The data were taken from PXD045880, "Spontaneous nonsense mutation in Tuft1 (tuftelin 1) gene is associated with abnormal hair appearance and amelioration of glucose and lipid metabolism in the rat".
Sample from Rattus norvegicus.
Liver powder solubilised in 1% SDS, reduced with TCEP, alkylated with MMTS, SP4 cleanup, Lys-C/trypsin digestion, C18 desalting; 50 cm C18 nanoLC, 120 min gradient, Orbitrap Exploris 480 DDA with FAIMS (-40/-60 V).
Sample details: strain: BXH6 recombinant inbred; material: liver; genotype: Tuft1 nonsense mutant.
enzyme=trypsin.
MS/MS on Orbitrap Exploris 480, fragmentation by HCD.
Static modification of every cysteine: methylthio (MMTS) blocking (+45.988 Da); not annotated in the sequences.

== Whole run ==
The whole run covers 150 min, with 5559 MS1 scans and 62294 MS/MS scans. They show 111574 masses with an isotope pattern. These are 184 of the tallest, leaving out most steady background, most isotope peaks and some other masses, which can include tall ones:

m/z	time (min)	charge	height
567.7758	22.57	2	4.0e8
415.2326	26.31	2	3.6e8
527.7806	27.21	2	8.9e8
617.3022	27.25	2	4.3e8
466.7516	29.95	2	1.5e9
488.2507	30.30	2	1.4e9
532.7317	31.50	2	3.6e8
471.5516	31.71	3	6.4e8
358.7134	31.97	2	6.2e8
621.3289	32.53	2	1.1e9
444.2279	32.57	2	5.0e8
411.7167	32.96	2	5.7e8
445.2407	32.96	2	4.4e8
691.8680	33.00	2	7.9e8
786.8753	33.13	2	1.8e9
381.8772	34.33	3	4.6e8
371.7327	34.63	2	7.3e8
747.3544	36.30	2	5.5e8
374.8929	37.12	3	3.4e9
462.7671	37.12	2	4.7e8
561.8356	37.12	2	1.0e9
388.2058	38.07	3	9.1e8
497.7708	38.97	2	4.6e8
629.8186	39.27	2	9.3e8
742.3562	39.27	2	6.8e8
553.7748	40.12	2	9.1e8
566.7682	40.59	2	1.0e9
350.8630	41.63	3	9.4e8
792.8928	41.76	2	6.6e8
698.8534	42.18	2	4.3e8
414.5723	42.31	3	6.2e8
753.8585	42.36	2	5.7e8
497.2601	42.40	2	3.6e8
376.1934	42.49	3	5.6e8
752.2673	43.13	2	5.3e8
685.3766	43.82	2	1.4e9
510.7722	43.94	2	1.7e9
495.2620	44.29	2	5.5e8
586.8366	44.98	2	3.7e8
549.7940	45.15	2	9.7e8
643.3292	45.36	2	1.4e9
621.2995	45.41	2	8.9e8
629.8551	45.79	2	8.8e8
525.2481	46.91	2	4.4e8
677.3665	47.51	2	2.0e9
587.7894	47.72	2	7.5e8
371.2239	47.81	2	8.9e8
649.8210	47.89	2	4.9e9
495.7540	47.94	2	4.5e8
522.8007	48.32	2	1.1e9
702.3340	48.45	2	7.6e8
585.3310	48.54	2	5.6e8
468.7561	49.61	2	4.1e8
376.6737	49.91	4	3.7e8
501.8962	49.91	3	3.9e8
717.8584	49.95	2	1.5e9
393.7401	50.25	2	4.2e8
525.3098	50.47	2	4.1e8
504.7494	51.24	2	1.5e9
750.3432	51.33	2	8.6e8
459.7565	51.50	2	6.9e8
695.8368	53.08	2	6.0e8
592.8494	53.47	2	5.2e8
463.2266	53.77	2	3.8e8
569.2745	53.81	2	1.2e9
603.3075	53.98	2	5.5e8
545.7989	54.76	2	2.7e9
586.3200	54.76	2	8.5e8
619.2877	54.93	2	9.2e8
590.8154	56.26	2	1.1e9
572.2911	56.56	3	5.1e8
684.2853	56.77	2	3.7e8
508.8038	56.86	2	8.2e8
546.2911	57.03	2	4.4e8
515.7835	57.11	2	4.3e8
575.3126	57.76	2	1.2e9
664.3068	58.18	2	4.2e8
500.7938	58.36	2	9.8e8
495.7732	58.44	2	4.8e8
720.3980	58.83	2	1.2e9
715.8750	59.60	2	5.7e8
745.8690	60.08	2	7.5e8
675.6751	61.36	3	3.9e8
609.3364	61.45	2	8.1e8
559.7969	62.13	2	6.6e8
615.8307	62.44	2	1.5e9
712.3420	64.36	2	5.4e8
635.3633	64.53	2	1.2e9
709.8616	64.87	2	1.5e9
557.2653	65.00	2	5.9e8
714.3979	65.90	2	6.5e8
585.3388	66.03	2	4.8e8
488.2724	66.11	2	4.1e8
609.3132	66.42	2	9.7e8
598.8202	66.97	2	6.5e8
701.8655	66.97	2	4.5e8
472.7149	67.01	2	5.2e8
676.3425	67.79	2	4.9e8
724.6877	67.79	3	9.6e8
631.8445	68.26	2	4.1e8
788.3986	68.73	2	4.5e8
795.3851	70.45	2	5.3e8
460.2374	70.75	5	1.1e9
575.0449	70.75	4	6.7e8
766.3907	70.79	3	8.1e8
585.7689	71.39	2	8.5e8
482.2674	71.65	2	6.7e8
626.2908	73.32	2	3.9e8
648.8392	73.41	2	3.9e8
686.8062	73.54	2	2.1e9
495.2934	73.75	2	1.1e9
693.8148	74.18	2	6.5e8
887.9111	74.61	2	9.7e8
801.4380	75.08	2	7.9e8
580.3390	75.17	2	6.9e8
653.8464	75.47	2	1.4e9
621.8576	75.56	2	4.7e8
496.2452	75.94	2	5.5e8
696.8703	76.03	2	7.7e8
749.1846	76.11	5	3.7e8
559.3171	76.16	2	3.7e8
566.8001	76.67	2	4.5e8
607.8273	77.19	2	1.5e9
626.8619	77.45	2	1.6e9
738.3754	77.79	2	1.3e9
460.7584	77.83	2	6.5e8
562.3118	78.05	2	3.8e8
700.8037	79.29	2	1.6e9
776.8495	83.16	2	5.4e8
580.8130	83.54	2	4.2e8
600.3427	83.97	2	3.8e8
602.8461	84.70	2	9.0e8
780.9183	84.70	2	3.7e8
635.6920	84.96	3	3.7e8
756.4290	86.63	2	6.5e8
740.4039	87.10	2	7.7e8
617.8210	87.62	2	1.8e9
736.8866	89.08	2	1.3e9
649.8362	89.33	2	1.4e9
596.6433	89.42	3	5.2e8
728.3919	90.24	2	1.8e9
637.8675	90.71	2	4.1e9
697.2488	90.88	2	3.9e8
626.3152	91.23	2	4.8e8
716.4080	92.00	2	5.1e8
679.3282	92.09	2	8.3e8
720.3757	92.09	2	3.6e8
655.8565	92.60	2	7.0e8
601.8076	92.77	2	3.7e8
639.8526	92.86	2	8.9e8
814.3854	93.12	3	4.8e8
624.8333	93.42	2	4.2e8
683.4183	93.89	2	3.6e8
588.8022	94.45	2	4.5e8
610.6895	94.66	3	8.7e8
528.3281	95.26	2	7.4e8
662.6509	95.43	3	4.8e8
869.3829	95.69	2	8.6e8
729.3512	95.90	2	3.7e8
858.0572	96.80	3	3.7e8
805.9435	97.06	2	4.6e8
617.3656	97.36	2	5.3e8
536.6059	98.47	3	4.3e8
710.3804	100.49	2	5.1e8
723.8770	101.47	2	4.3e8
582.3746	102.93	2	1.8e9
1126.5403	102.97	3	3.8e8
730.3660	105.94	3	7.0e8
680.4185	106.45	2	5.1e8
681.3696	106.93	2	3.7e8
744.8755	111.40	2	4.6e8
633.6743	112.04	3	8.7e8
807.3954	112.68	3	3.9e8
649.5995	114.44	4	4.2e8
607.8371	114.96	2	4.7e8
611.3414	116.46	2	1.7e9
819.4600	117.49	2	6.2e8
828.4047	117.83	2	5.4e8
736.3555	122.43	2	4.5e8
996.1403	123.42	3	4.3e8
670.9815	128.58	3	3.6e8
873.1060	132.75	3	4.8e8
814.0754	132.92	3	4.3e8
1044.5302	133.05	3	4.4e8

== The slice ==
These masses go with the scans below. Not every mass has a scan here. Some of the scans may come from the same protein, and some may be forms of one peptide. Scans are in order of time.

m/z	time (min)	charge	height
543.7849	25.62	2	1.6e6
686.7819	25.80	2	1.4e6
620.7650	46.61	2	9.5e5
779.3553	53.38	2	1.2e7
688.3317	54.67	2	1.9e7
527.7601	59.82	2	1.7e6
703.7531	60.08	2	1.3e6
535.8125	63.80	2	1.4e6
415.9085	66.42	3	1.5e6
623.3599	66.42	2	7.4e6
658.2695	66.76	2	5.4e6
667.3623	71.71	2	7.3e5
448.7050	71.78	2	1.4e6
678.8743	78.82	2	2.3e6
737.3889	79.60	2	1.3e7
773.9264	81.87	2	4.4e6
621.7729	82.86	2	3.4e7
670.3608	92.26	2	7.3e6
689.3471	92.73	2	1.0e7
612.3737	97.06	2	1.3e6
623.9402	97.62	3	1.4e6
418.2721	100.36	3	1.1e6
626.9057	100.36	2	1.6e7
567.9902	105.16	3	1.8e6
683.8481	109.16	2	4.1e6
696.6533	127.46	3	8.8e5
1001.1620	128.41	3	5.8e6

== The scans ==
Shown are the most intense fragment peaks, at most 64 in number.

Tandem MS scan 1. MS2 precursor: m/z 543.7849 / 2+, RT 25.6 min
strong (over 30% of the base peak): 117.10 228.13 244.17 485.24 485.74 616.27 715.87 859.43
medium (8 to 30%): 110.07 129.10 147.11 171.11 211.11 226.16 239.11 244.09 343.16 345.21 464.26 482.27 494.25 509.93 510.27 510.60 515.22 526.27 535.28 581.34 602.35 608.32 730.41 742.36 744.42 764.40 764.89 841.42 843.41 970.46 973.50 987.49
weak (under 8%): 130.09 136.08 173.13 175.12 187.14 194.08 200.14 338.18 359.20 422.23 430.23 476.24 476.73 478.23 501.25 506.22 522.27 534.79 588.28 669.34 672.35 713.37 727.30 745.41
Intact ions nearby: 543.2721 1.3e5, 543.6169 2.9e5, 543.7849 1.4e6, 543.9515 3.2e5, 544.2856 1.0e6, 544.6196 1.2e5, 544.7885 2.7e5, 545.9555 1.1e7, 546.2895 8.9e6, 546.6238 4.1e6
Candidates, best first:
  VQDYVHTPK [99%]
From: ATP-binding cassette sub-family C member 6 (Abcc6, O88269)
Annotation: y1 = 147.11; y2 = 244.17; y3 = 345.21; y4 = 482.27; y5 = 581.34; y7 = 859.43; y8 = 987.49; y8²⁺ = 494.25; b2 = 228.13; b3 = 343.16; b4 = 506.22; b6 = 742.36; y1-H2O = 129.10; y1-NH3 = 130.09; y2-H2O = 226.16; y4-H2O = 464.26; y7-H2O = 841.42; y8-NH3 = 970.46; y8-H2O²⁺ = 485.24; y8-NH3²⁺ = 485.74; b2-NH3 = 211.11; a2 = 200.14; a4 = 478.23; int HT = 239.11; int QD = 244.09; int VHT = 338.18; int YVHT = 501.25; int DYVH = 515.22; imm H = 110.07; imm Y = 136.08

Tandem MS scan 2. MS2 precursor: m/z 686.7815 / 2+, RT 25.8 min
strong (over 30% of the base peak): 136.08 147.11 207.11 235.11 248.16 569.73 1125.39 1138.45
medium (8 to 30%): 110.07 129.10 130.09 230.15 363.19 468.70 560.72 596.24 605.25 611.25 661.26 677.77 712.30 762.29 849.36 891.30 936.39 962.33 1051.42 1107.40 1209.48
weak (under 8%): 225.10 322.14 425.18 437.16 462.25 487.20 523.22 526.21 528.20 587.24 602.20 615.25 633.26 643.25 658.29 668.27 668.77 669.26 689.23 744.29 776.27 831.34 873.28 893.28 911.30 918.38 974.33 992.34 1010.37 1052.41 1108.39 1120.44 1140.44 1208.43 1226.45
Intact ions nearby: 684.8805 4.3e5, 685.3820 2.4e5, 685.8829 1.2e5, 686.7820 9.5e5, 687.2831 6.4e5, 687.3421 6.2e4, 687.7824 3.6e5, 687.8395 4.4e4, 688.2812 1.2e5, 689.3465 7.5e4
Candidates, best first:
  YASDSHTCVDTK [99%]
From: Acyl-coenzyme A synthetase ACSM3, mitochondrial (Acsm3, Q6SKG1)
Annotation: y1 = 147.11; y2 = 248.16; y3 = 363.19; y4 = 462.25; y5 = 611.25; y6 = 712.30; y7 = 849.36; y7²⁺ = 425.18; y8 = 936.39; y8²⁺ = 468.70; y9 = 1051.42; y9²⁺ = 526.21; y10 = 1138.45; y10²⁺ = 569.73; y11 = 1209.48; y11²⁺ = 605.25; b2 = 235.11; b3 = 322.14; b4 = 437.16; b6 = 661.26; b7 = 762.29; b8 = 911.30; b9 = 1010.37; b10 = 1125.39; b11 = 1226.45; y1-H2O = 129.10; y1-NH3 = 130.09; y2-H2O = 230.15; y7-H2O = 831.34; y8-H2O = 918.38; y10-H2O = 1120.44; y10-H2O²⁺ = 560.72; y11-H2O²⁺ = 596.24; b6-H2O = 643.25; b7-H2O = 744.29; b8-H2O = 893.28; b10-H2O = 1107.40; b11-H2O = 1208.43; a2 = 207.11; a6 = 633.26; precursor-H2O²⁺ = 677.77; int SH = 225.10; imm H = 110.07; imm Y = 136.08

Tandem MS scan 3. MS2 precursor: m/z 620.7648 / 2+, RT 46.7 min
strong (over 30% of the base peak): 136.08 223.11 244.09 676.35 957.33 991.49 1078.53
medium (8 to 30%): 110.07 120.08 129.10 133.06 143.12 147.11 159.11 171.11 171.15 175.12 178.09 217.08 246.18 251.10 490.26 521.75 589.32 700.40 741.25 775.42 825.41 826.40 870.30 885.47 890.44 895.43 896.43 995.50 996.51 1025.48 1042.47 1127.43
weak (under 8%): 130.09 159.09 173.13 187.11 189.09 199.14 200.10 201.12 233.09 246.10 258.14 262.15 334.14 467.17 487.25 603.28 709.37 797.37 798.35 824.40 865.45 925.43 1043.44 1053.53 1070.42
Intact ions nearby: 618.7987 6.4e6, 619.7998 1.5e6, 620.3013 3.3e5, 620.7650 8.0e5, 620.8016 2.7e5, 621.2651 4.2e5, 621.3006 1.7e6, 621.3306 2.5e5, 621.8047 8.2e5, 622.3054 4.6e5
Candidates, best first:
  LGLSESDENCK [90%]
From: ubiquitinyl hydrolase 1 (Usp24, A0A8I6A2B7)
Annotation: y1 = 147.11; y6 = 741.25; y7 = 870.30; y8 = 957.33; y9 = 1070.42; y10 = 1127.43; b2 = 171.11; y1-H2O = 129.10; y1-NH3 = 130.09; a2 = 143.12
Probable second peptide in the scan: YSTDVSVDEVK, 2+, precursor 621.30. Ions: y2 = 246.18; b2 = 251.10; b4 = 467.17; y5 = 589.32; y6 = 676.35; y7 = 775.42; y8 = 890.44; y9 = 991.49; y10 = 1078.53

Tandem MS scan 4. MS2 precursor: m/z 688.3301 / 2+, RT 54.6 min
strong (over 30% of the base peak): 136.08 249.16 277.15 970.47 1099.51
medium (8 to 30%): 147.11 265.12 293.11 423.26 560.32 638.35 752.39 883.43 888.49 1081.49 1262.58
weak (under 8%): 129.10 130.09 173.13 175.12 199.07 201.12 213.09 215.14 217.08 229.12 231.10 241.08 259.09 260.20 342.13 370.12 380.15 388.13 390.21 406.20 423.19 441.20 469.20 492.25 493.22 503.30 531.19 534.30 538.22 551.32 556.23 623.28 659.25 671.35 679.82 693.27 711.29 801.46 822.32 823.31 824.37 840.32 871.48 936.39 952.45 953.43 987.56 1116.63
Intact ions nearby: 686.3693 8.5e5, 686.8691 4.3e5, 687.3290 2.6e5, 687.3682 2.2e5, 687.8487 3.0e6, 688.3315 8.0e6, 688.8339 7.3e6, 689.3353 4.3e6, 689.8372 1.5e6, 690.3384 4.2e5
Candidates, best first:
  LYESMNSQYLK [99%]
From: Carboxypeptidase (Ctsa, A6JXC2)
Annotation: y1 = 147.11; y2 = 260.20; y3 = 423.26; y4 = 551.32; y5 = 638.35; y6 = 752.39; y7 = 883.43; y8 = 970.47; y9 = 1099.51; y10 = 1262.58; b2 = 277.15; b3 = 406.20; b4 = 493.22; y1-H2O = 129.10; y1-NH3 = 130.09; y4-NH3 = 534.30; y8-H2O = 952.45; y9-H2O = 1081.49; a2 = 249.16; precursor-NH3²⁺ = 679.82; int ES-H2O = 199.07; int ES = 217.08; int YE-CO = 265.12; int YE = 293.11; int YES = 380.15; imm Y = 136.08

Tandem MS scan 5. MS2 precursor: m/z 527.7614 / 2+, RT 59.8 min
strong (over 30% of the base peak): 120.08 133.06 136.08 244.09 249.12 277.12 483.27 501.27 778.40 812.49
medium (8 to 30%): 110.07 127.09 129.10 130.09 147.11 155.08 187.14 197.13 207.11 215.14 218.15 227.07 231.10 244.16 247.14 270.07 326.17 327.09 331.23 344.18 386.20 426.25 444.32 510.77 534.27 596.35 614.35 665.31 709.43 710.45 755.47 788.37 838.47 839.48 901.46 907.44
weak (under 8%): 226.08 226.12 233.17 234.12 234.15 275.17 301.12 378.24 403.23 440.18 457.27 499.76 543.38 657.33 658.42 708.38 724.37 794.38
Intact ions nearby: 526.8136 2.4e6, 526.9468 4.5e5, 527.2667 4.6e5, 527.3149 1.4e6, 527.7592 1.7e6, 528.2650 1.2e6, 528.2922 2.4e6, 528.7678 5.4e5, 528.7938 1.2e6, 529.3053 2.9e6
Candidates, best first:
  FELMMQQK [99%]
From: Guanylate-binding protein 2 (Gbp2, Q63663)
Annotation: y1 = 147.11; y2 = 275.17; y3 = 403.23; y4 = 534.27; y5 = 665.31; y6 = 778.40; y7 = 907.44; b2 = 277.12; y1-H2O = 129.10; y1-NH3 = 130.09; y3-NH3 = 386.20; a2 = 249.12; imm F = 120.08

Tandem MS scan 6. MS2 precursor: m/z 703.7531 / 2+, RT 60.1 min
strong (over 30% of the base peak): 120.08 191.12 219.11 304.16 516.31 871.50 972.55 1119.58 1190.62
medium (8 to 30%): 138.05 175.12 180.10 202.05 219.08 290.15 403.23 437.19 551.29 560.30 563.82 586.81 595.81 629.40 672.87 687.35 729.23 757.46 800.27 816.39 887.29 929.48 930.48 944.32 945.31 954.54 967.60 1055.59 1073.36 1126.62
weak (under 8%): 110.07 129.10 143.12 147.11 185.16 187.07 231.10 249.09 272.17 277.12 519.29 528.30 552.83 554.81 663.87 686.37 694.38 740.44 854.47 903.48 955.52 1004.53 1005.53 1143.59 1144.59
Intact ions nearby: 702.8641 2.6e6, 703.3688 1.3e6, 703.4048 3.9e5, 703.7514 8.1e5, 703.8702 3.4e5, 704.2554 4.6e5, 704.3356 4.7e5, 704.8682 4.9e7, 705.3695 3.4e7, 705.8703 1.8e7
Candidates, best first:
  EGFEGSACQCQR [90%]
From: Integrin beta (Itgb2, A0A9K3Y824)
Annotation: y1 = 175.12; y5 = 729.23; y6 = 800.27; y8 = 944.32; y9 = 1073.36; b2 = 187.07; imm F = 120.08

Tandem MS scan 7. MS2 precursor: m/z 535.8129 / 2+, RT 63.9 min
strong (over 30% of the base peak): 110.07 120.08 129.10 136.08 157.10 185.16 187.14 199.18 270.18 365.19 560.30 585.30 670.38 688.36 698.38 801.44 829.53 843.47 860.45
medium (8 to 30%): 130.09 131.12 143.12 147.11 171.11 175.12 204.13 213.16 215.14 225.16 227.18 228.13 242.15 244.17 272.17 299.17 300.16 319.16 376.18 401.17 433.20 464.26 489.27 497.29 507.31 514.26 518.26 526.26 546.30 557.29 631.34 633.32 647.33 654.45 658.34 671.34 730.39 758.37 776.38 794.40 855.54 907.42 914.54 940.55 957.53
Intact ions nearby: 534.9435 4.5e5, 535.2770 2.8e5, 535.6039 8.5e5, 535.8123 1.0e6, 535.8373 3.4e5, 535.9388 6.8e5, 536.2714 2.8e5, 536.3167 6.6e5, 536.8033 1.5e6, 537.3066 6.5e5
Candidates, best first:
  GVLLQALNDK [99%]
From: 6-phosphogluconate dehydrogenase, decarboxylating (Q7TP11)
Annotation: y1 = 147.11; y3 = 376.18; y4 = 489.27; y5 = 560.30; y6 = 688.36; y7 = 801.44; y8 = 914.54; y9²⁺ = 507.31; b2 = 157.10; b3 = 270.18; y1-NH3 = 130.09; y6-NH3 = 671.34; a2 = 129.10; int ALN = 299.17

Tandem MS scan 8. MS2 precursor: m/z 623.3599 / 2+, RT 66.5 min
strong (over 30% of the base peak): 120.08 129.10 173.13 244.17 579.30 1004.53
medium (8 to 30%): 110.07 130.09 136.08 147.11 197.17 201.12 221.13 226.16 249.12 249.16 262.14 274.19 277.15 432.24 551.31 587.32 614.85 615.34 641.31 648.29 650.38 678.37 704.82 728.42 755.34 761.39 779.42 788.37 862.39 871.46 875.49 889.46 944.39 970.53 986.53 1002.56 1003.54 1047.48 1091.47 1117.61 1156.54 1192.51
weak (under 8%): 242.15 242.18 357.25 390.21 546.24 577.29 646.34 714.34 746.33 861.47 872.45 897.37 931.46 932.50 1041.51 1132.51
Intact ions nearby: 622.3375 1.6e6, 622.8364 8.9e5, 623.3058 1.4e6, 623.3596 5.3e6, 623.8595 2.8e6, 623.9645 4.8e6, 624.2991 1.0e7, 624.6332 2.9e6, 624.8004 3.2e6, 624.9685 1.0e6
Candidates, best first:
  KIEFIEELPK [99%]
From: Acyl-coenzyme A synthetase ACSM3, mitochondrial (Acsm3, Q6SKG1)
Annotation: y1 = 147.11; y2 = 244.17; y3 = 357.25; y6 = 728.42; y7 = 875.49; y8 = 1004.53; y9 = 1117.61; b7 = 889.46; b8 = 1002.56; y1-H2O = 129.10; y1-NH3 = 130.09; y2-H2O = 226.16; y8-H2O = 986.53; b7-H2O = 871.46; a7 = 861.47; precursor-NH3²⁺ = 614.85; imm F = 120.08; precursor-NH3²⁺ isotope = 615.34

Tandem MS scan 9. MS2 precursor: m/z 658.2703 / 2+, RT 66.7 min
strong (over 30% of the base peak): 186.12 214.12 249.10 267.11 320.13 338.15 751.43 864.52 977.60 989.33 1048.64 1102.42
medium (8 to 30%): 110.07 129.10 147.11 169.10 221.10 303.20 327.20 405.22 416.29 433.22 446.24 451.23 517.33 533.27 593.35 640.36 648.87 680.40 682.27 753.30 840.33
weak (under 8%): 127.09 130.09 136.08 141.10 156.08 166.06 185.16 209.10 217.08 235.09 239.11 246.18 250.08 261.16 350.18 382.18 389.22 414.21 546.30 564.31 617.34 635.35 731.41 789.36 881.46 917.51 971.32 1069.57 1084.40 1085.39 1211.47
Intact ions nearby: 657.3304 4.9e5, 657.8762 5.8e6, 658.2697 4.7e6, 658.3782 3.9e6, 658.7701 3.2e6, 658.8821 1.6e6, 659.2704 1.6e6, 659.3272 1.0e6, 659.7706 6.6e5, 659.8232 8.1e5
Candidates, best first:
  NVLCSACSGQGGK [99%]
From: DnaJ homolog subfamily A member 2 (Dnaja2, O35824)
Annotation: y1 = 147.11; y3 = 261.16; y4 = 389.22; y5 = 446.24; y6 = 533.27; y7 = 682.27; y8 = 753.30; y9 = 840.33; y10 = 989.33; y11 = 1102.42; b2 = 214.12; b3 = 327.20; y1-H2O = 129.10; y1-NH3 = 130.09; y10-H2O = 971.32; y11-H2O = 1084.40; y11-NH3 = 1085.39; a2 = 186.12
Probable second peptide in the scan: EHALLAYTLGVK, 2+, precursor 657.88. Ions: y2 = 246.18; b2 = 267.11; y3 = 303.20; b3 = 338.15; y4 = 416.29; b4 = 451.23; y5 = 517.33; b5 = 564.31; b6 = 635.35; y6 = 680.40; y7 = 751.43; y8 = 864.52; y9 = 977.60; y10 = 1048.64; b10 = 1069.57

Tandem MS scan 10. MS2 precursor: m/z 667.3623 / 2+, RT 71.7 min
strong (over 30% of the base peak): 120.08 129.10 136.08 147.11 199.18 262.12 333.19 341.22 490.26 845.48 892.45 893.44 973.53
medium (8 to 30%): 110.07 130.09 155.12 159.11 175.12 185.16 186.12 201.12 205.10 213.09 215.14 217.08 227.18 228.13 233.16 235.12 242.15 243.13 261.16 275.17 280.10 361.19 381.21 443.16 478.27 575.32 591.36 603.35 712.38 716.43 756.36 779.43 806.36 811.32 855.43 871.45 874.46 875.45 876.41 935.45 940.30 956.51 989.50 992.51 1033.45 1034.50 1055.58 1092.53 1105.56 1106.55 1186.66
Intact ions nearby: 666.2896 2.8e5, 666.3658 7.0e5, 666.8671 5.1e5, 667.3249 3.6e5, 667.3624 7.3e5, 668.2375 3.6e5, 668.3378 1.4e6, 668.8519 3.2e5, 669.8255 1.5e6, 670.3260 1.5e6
Candidates, best first:
  FGGVQELLSQQK [99%]
From: Similar to chromosome 6 open reading frame 130; hypothetical 9.7 kDa protein dJ34B21.3 (Predicted), isoform CRA_a (RGD1308299_predicted, A6JIF0)
Annotation: y1 = 147.11; y2 = 275.17; y4 = 490.26; y5 = 603.35; y6 = 716.43; y7 = 845.48; y8 = 973.53; b2 = 205.10; b3 = 262.12; b4 = 361.19; y1-H2O = 129.10; y1-NH3 = 130.09; y8-NH3 = 956.51; y8-H2O²⁺ = 478.27; y9-NH3 = 1055.58; a4 = 333.19; imm F = 120.08

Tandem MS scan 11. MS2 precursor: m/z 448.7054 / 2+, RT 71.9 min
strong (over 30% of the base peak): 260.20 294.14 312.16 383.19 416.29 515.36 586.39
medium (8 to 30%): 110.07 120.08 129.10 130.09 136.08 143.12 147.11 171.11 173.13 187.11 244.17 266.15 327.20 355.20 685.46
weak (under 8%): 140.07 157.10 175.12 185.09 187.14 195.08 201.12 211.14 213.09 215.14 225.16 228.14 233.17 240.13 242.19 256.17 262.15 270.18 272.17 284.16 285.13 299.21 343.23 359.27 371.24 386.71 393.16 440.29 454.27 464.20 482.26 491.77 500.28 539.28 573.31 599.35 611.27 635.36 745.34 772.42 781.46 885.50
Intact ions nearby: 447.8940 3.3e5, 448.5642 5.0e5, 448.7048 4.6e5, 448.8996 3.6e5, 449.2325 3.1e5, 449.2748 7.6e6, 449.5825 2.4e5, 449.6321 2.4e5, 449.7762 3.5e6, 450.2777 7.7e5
Candidates, best first:
  GDLFACPK [90%]
From: Similar to chromosome 6 open reading frame 130; hypothetical 9.7 kDa protein dJ34B21.3 (Predicted), isoform CRA_a (RGD1308299_predicted, A6JIF0)
Annotation: y1 = 147.11; y2 = 244.17; y3 = 393.16; y4 = 464.20; y5 = 611.27; y1-H2O = 129.10; y1-NH3 = 130.09; imm F = 120.08

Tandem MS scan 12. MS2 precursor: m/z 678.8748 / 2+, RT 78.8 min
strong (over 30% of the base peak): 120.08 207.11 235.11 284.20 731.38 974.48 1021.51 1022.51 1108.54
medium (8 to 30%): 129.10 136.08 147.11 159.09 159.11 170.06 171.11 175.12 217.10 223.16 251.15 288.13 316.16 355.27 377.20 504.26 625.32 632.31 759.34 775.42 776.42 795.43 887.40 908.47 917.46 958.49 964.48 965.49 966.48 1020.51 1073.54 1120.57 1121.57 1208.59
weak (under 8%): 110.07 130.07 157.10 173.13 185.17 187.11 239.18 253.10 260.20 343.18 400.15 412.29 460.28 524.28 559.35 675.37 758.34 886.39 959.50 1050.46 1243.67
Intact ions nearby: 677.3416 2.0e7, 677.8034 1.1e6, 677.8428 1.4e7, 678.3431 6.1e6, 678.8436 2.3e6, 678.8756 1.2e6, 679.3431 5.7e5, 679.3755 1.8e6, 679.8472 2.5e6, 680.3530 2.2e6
Candidates, best first:
  LGLVGWVQNTNR [99%]
From: acylphosphatase (Acyp1, A0A0G2K899)
Annotation: y1 = 175.12; y4 = 504.26; y5 = 632.31; y6 = 731.38; y7 = 917.46; y8 = 974.48; y9 = 1073.54; y11 = 1243.67; b2 = 171.11; b3 = 284.20; int VGW = 343.18; imm W = 159.09

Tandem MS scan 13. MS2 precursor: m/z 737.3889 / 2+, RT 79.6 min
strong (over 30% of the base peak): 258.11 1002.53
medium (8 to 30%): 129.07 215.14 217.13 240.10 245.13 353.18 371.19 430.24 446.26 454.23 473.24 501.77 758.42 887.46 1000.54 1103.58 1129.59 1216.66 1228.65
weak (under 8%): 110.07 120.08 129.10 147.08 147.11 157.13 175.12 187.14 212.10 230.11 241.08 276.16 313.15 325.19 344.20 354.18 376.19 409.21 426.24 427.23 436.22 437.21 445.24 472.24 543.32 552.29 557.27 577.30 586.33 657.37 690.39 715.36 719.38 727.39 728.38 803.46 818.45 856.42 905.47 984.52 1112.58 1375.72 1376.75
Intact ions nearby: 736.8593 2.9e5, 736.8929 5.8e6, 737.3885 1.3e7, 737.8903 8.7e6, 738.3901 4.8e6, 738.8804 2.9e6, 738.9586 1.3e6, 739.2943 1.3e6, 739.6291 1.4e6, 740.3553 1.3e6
Candidates, best first:
  EQLTPSQLMGLEK [99%]
From: Transcription factor A, mitochondrial (Tfam, Q91ZW1)
Annotation: y1 = 147.11; y2 = 276.16; y4 = 446.26; y5 = 577.30; y6 = 690.39; y7 = 818.45; y8 = 905.47; y9 = 1002.53; y9²⁺ = 501.77; y10 = 1103.58; y10²⁺ = 552.29; y11 = 1216.66; b2 = 258.11; b3 = 371.19; b4 = 472.24; y1-H2O = 129.10; y9-H2O = 984.52; b2-H2O = 240.10; b2-NH3 = 241.08; b3-H2O = 353.18; b4-H2O = 454.23; a2 = 230.11; precursor-H2O²⁺ = 728.38; int LT-CO = 187.14; int LT = 215.14; int PSQ = 313.15; int PSQL = 426.24; int PSQLM = 557.27

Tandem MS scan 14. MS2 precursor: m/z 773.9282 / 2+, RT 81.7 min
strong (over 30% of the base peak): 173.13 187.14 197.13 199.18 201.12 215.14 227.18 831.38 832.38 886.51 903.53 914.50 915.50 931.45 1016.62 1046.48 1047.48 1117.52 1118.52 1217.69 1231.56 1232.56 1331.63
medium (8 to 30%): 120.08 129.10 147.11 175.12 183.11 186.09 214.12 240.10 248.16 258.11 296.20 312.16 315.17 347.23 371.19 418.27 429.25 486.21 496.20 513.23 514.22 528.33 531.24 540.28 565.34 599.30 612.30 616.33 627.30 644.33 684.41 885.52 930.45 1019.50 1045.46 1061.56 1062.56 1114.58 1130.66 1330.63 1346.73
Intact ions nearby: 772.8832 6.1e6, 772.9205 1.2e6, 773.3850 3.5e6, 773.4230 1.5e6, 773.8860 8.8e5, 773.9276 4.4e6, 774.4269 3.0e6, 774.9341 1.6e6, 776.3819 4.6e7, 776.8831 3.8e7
Candidates, best first:
  LSESNIQPIFAVTK [99%]
From: Integrin beta (Itgb2, A0A9K3Y824)
Annotation: y1 = 147.11; y2 = 248.16; y3 = 347.23; y4 = 418.27; y5 = 565.34; y8 = 903.53; y9 = 1016.62; y10 = 1130.66; y11 = 1217.69; y12 = 1346.73; b2 = 201.12; b5 = 531.24; b6 = 644.33; y1-H2O = 129.10; y8-H2O = 885.52; y8-NH3 = 886.51; b2-H2O = 183.11; b3-H2O = 312.16; b5-H2O = 513.23; b5-NH3 = 514.22; b6-NH3 = 627.30; a2 = 173.13; a6 = 616.33; int SNI = 315.17; int PIFA = 429.25; imm F = 120.08

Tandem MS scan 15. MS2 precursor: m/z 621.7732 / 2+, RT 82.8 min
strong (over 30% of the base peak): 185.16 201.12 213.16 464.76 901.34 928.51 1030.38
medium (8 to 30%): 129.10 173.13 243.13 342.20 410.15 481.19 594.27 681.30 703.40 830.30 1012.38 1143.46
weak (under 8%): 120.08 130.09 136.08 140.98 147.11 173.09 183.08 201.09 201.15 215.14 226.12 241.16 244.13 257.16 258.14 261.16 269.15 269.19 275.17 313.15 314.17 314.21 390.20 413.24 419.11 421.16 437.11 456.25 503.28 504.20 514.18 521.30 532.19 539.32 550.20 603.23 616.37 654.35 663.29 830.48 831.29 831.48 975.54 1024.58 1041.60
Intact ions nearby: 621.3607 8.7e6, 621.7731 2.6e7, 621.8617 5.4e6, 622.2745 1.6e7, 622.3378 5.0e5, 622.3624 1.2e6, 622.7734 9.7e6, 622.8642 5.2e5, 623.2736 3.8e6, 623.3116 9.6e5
Candidates, best first:
  VLEACSIACNK [99%]
From: Serine hydroxymethyltransferase (Shmt1, Q6TXG7)
Annotation: y1 = 147.11; y2 = 261.16; y3 = 410.15; y4 = 481.19; y5 = 594.27; y6 = 681.30; y7 = 830.30; y8 = 901.34; y9 = 1030.38; y10 = 1143.46; b2 = 213.16; b3 = 342.20; b4 = 413.24; y1-H2O = 129.10; y1-NH3 = 130.09; y2-NH3 = 244.13; y6-H2O = 663.29; y9-H2O = 1012.38; a2 = 185.16; a3 = 314.21; int EA-CO = 173.09; int SI-CO = 173.13; int EA-H2O = 183.08; int EA = 201.09; int SI = 201.12; int LE-CO = 215.14; int LE = 243.13; int LEA = 314.17; int ACSI = 421.16; int EACS = 437.11

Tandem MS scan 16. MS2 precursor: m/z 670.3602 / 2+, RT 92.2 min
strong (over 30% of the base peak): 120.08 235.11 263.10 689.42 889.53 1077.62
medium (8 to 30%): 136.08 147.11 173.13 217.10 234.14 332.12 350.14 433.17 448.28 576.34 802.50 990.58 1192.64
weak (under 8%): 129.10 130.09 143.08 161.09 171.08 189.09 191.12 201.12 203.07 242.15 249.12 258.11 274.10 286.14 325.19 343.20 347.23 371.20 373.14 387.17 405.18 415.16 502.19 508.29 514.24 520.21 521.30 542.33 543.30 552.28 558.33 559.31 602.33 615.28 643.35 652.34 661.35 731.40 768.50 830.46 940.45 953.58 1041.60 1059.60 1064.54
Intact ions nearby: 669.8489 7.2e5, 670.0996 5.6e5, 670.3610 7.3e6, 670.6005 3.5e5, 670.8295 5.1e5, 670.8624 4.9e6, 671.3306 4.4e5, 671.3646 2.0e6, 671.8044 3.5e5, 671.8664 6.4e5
Candidates, best first:
  FDSTSILQTLSK [99%]
From: Acyl-coenzyme A synthetase ACSM3, mitochondrial (Acsm3, Q6SKG1)
Annotation: y1 = 147.11; y2 = 234.14; y3 = 347.23; y4 = 448.28; y5 = 576.34; y6 = 689.42; y7 = 802.50; y8 = 889.53; y9 = 990.58; y10 = 1077.62; y11 = 1192.64; b2 = 263.10; b3 = 350.14; y1-H2O = 129.10; y1-NH3 = 130.09; y5-H2O = 558.33; y5-NH3 = 559.31; y10-H2O = 1059.60; b3-H2O = 332.12; b4-H2O = 433.17; b5-H2O = 520.21; a2 = 235.11; precursor-H2O²⁺ = 661.35; int ST-CO = 161.09; int ST-H2O = 171.08; int SI-CO = 173.13; int ST = 189.09; int SI = 201.12; int DS = 203.07; int LQ = 242.15; int LQT-H2O = 325.19; int LQT = 343.20; imm F = 120.08

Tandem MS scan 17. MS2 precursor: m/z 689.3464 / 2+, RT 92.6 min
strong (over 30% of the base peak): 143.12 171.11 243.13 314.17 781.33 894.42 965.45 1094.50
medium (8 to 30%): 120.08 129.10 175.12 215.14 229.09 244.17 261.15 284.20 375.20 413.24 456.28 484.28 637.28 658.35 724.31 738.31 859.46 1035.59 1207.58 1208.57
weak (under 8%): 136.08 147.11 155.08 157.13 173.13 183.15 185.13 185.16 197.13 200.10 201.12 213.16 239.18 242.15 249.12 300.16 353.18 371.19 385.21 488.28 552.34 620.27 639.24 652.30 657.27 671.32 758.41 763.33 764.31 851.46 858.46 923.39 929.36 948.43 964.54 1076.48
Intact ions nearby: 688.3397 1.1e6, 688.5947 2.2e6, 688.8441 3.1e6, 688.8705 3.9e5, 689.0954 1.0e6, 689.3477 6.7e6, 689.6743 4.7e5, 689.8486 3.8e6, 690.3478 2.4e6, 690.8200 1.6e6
Candidates, best first:
  AVLEALGSCLNNK [99%]
From: Serine hydroxymethyltransferase (Shmt1, Q6TXG7)
Annotation: y1 = 147.11; y2 = 261.15; y3 = 375.20; y4 = 488.28; y5 = 637.28; y6 = 724.31; y7 = 781.33; y8 = 894.42; y9 = 965.45; y10 = 1094.50; y11 = 1207.58; b2 = 171.11; b3 = 284.20; b4 = 413.24; b5 = 484.28; y1-H2O = 129.10; y7-H2O = 763.33; y7-NH3 = 764.31; y9-NH3 = 948.43; y10-H2O = 1076.48; a2 = 143.12; a5 = 456.28; int AL-CO = 157.13; int AL = 185.13; int VL-CO = 185.16; int VL = 213.16; int LE-CO = 215.14; int NN = 229.09; int ALG = 242.15; int LE = 243.13; int LEA = 314.17; int EALG = 371.19

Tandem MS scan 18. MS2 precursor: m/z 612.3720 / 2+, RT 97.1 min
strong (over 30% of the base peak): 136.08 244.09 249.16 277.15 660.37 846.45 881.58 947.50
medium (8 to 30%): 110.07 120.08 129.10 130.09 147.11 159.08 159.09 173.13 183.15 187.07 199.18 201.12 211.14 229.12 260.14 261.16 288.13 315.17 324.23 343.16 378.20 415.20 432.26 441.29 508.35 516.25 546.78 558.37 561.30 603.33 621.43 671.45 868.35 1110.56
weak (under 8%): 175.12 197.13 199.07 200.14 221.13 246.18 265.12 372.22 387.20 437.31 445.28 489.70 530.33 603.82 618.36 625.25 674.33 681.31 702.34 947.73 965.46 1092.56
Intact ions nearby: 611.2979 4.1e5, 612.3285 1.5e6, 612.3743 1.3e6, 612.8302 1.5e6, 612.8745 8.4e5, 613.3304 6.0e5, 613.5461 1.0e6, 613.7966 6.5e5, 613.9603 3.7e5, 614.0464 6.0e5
Candidates, best first:
  DAGVPIILAINK [99%]
From: Translation initiation factor IF-2, mitochondrial (Mtif2, A0ABZ3NN93)
Annotation: y1 = 147.11; y2 = 261.16; y4 = 445.28; y5 = 558.37; y6 = 671.45; y8 = 881.58; y8²⁺ = 441.29; b2 = 187.07; b3 = 244.09; b4 = 343.16; y1-H2O = 129.10; y1-NH3 = 130.09; a2 = 159.08; a4 = 315.17; int PII = 324.23; int PIIL = 437.31; int PIILA = 508.35; int PIILAI = 621.43
Probable second peptide in the scan: LYTWVEWVK, 2+, precursor 612.33. Ions: y2 = 246.18; b2 = 277.15; b3 = 378.20; y3 = 432.26; y4 = 561.30; y5 = 660.37; y6 = 846.45; y7 = 947.50; y8 = 1110.56

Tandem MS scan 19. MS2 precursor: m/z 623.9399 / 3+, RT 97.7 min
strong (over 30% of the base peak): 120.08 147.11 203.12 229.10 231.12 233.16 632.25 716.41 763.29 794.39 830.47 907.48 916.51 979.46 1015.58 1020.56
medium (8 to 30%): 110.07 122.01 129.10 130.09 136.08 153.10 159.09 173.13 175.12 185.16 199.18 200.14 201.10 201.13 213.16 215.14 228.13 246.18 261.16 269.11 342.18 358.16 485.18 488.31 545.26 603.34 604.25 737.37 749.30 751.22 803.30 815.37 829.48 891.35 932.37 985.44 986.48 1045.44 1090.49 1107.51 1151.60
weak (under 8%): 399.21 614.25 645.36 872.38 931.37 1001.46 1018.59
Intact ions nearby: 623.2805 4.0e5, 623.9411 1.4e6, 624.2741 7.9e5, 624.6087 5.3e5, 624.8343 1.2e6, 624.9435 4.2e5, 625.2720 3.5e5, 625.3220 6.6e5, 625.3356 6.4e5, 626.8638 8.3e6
Candidates, best first:
  HMSEFMQCNLDELVK [99%]
From: Proteasome subunit alpha type-1 (Psma1, P18420)
Annotation: y1 = 147.11; y2 = 246.18; y4 = 488.31; y5 = 603.34; y7 = 830.47; y8 = 979.46; y9 = 1107.51; b2 = 269.11; b4 = 485.18; b5 = 632.25; b6 = 763.29; b7 = 891.35; y1-H2O = 129.10; y1-NH3 = 130.09; y9-NH3 = 1090.49; y9-H2O²⁺ = 545.26; a5 = 604.25; int LDE = 358.16; imm H = 110.07; imm F = 120.08

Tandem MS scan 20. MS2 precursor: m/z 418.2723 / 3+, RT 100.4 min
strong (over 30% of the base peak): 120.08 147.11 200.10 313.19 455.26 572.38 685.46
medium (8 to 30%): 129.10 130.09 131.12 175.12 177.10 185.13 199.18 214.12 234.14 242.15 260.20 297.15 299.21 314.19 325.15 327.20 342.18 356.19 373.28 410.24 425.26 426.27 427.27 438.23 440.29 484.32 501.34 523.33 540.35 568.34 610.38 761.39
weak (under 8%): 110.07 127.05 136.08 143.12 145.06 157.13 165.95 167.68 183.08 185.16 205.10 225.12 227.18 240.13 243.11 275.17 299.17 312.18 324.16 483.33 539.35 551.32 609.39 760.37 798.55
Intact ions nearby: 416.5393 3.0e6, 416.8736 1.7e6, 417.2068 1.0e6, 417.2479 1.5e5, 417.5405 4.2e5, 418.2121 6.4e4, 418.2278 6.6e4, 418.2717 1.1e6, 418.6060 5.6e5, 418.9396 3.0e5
Candidates, best first:
  LQGGVLLAQILK [99%]
From: Lysosomal acid phosphatase (Acp2, P20611)
Annotation: y1 = 147.11; y2 = 260.20; y3 = 373.28; y4 = 501.34; y5 = 572.38; y6 = 685.46; y7 = 798.55; b2 = 242.15; b3 = 299.17; b4 = 356.19; b5 = 455.26; b6 = 568.34; y1-H2O = 129.10; y1-NH3 = 130.09; y4-H2O = 483.33; y4-NH3 = 484.32; b2-NH3 = 225.12; b5-NH3 = 438.23; b6-NH3 = 551.32; a5 = 427.27; a6 = 540.35; int LA-CO = 157.13; int LA = 185.13; int LL-CO = 199.18; int AQ = 200.10; int GGV = 214.12; int LL = 227.18; int QGG = 243.11; int LAQ = 313.19; int GGVL = 327.20; int QGGV = 342.18; int LLAQ = 426.27

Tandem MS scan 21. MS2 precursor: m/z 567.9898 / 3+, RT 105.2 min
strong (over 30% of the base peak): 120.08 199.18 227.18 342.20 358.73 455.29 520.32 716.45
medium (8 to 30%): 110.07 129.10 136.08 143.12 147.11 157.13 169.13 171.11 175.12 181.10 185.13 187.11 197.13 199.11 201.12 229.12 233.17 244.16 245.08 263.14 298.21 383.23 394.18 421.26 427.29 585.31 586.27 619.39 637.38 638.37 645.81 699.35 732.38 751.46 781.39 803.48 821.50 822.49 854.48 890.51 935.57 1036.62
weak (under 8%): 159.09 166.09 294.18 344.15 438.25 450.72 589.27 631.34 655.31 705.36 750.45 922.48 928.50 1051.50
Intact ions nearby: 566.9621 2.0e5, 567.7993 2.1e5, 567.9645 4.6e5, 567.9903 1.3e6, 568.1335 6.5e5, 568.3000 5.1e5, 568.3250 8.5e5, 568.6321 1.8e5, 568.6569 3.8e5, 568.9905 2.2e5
Candidates, best first:
  ILVEDELSSPVVVFR [99%]
From: Pyridoxal-dependent decarboxylase domain-containing protein 1 (Pdxdc1, A0A1W2Q6L1)
Annotation: y1 = 175.12; y3 = 421.26; y4 = 520.32; y5 = 619.39; y6 = 716.45; y6²⁺ = 358.73; y7 = 803.48; y8 = 890.51; b2 = 227.18; b4 = 455.29; b6 = 699.35; a2 = 199.18; a4 = 427.29; int PV-CO = 169.13; int PV = 197.13; int LS = 201.12; int VE = 229.12; int ED = 245.08; int VVV = 298.21; int LVE = 342.20; int VED = 344.15; int SPVV = 383.23; imm F = 120.08

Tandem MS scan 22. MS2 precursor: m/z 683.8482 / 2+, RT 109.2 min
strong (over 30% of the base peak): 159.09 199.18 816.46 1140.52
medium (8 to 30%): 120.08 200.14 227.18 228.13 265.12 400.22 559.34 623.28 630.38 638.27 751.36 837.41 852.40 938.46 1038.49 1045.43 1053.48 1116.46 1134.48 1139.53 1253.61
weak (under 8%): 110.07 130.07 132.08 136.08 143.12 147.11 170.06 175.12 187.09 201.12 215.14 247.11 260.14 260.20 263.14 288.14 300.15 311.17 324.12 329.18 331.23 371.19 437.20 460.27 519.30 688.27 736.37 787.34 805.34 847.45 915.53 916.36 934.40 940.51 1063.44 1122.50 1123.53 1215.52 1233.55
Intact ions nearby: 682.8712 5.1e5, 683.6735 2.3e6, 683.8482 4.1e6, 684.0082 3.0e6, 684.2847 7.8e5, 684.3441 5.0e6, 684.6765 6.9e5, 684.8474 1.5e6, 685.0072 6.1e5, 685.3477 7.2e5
Candidates, best first:
  ILSDTTLWLCR [99%]
From: Pyridoxal-dependent decarboxylase domain-containing protein 1 (Pdxdc1, A0A1W2Q6L1)
Annotation: y1 = 175.12; y2 = 324.12; y3 = 437.20; y4 = 623.28; y5 = 736.37; y6 = 837.41; y7 = 938.46; y8 = 1053.48; y9 = 1140.52; y10 = 1253.61; b2 = 227.18; y9-H2O = 1122.50; a2 = 199.18; int LS = 201.12; int TL = 215.14; imm W = 159.09

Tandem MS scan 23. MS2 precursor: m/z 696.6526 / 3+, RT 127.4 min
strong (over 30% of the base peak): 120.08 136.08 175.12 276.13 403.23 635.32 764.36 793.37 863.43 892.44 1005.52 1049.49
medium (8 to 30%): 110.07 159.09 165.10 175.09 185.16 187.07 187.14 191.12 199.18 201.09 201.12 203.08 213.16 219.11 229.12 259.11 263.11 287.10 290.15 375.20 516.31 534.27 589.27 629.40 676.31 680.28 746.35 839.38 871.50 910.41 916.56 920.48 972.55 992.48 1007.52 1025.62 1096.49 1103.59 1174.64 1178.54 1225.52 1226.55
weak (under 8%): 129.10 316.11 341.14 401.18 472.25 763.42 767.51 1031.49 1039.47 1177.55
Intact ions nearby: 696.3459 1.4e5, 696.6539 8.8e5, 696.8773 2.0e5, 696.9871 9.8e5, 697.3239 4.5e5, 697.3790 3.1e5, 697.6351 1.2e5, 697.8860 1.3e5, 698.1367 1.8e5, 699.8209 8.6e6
Candidates, best first:
  FQVWDYAEGEVETMLDR [99%]
From: 5-hydroxymethyl-dUMP N-hydrolase (Dnph1, O35820)
Annotation: y1 = 175.12; y2 = 290.15; y3 = 403.23; y4 = 534.27; y5 = 635.32; y6 = 764.36; y7 = 863.43; y8 = 992.48; y9 = 1049.49; y10 = 1178.54; b2 = 276.13; b3 = 375.20; b5 = 676.31; b6 = 839.38; b7 = 910.41; b8 = 1039.47; b9 = 1096.49; b10 = 1225.52; y6-H2O = 746.35; y9-H2O = 1031.49; b2-NH3 = 259.11; int EG = 187.07; int AE = 201.09; int EV-CO = 201.12; int EV = 229.12; int EGE = 316.11; int VWD = 401.18; imm F = 120.08; imm Y = 136.08; imm W = 159.09

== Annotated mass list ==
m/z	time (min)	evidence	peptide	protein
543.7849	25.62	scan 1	VQDYVHTPK	Abcc6
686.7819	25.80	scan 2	YASDSHTCVDTK	Acsm3
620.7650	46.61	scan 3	LGLSESDENCK	Usp24
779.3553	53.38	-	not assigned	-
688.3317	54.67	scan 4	LYESMNSQYLK	Ctsa
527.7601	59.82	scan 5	FELMMQQK	Gbp2
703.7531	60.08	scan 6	EGFEGSACQCQR	Itgb2
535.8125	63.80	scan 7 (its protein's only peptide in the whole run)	GVLLQALNDK	6-phosphogluconate dehydrogenase, decarboxylating (Q7TP11) (rests on one peptide)
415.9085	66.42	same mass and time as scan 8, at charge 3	KIEFIEELPK	Acsm3
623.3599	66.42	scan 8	KIEFIEELPK	Acsm3
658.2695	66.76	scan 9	NVLCSACSGQGGK	Dnaja2
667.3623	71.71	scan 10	FGGVQELLSQQK	Similar to chromosome 6 open reading frame 130; hypothetical 9.7 kDa protein dJ34B21.3 (Predicted), isoform CRA_a (A6JIF0)
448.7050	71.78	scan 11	GDLFACPK	Similar to chromosome 6 open reading frame 130; hypothetical 9.7 kDa protein dJ34B21.3 (Predicted), isoform CRA_a (A6JIF0)
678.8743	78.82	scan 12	LGLVGWVQNTNR	Acyp1
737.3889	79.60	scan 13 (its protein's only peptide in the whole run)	EQLTPSQLMGLEK	Tfam (rests on one peptide)
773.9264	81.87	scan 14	LSESNIQPIFAVTK	Itgb2
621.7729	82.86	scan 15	VLEACSIACNK	Shmt1
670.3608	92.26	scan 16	FDSTSILQTLSK	Acsm3
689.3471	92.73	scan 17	AVLEALGSCLNNK	Shmt1
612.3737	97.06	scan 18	DAGVPIILAINK	Mtif2
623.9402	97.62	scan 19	HMSEFMQCNLDELVK	Psma1
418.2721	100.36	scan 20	LQGGVLLAQILK	Acp2
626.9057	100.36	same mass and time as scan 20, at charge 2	LQGGVLLAQILK	Acp2
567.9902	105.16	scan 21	ILVEDELSSPVVVFR	Pdxdc1
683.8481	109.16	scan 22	ILSDTTLWLCR	Pdxdc1
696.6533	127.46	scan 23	FQVWDYAEGEVETMLDR	Dnph1
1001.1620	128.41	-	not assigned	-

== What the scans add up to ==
- Scans 2, 8 and 16: 3 peptides of Acyl-coenzyme A synthetase ACSM3, mitochondrial (Acsm3, Q6SKG1). These scans cover residues 208-219, 300-311 and 552-561 of its 580 residues.
- Scans 6 and 14: 2 peptides of Integrin beta (Itgb2, A0A9K3Y824). These scans cover residues 311-324 and 566-577 of its 768 residues.
- Scans 10 and 11: 2 peptides of Similar to chromosome 6 open reading frame 130; hypothetical 9.7 kDa protein dJ34B21.3 (Predicted), isoform CRA_a (RGD1308299_predicted, A6JIF0). These scans cover residues 19-26 and 52-63 of its 98 residues.
- Scans 15 and 17: 2 peptides of Serine hydroxymethyltransferase (Shmt1, Q6TXG7). These scans cover residues 257-269 and 573-583 of its 681 residues.
- Scans 21 and 22: 2 peptides of Pyridoxal-dependent decarboxylase domain-containing protein 1 (Pdxdc1, A0A1W2Q6L1). These scans cover residues 117-127 and 416-430 of its 820 residues.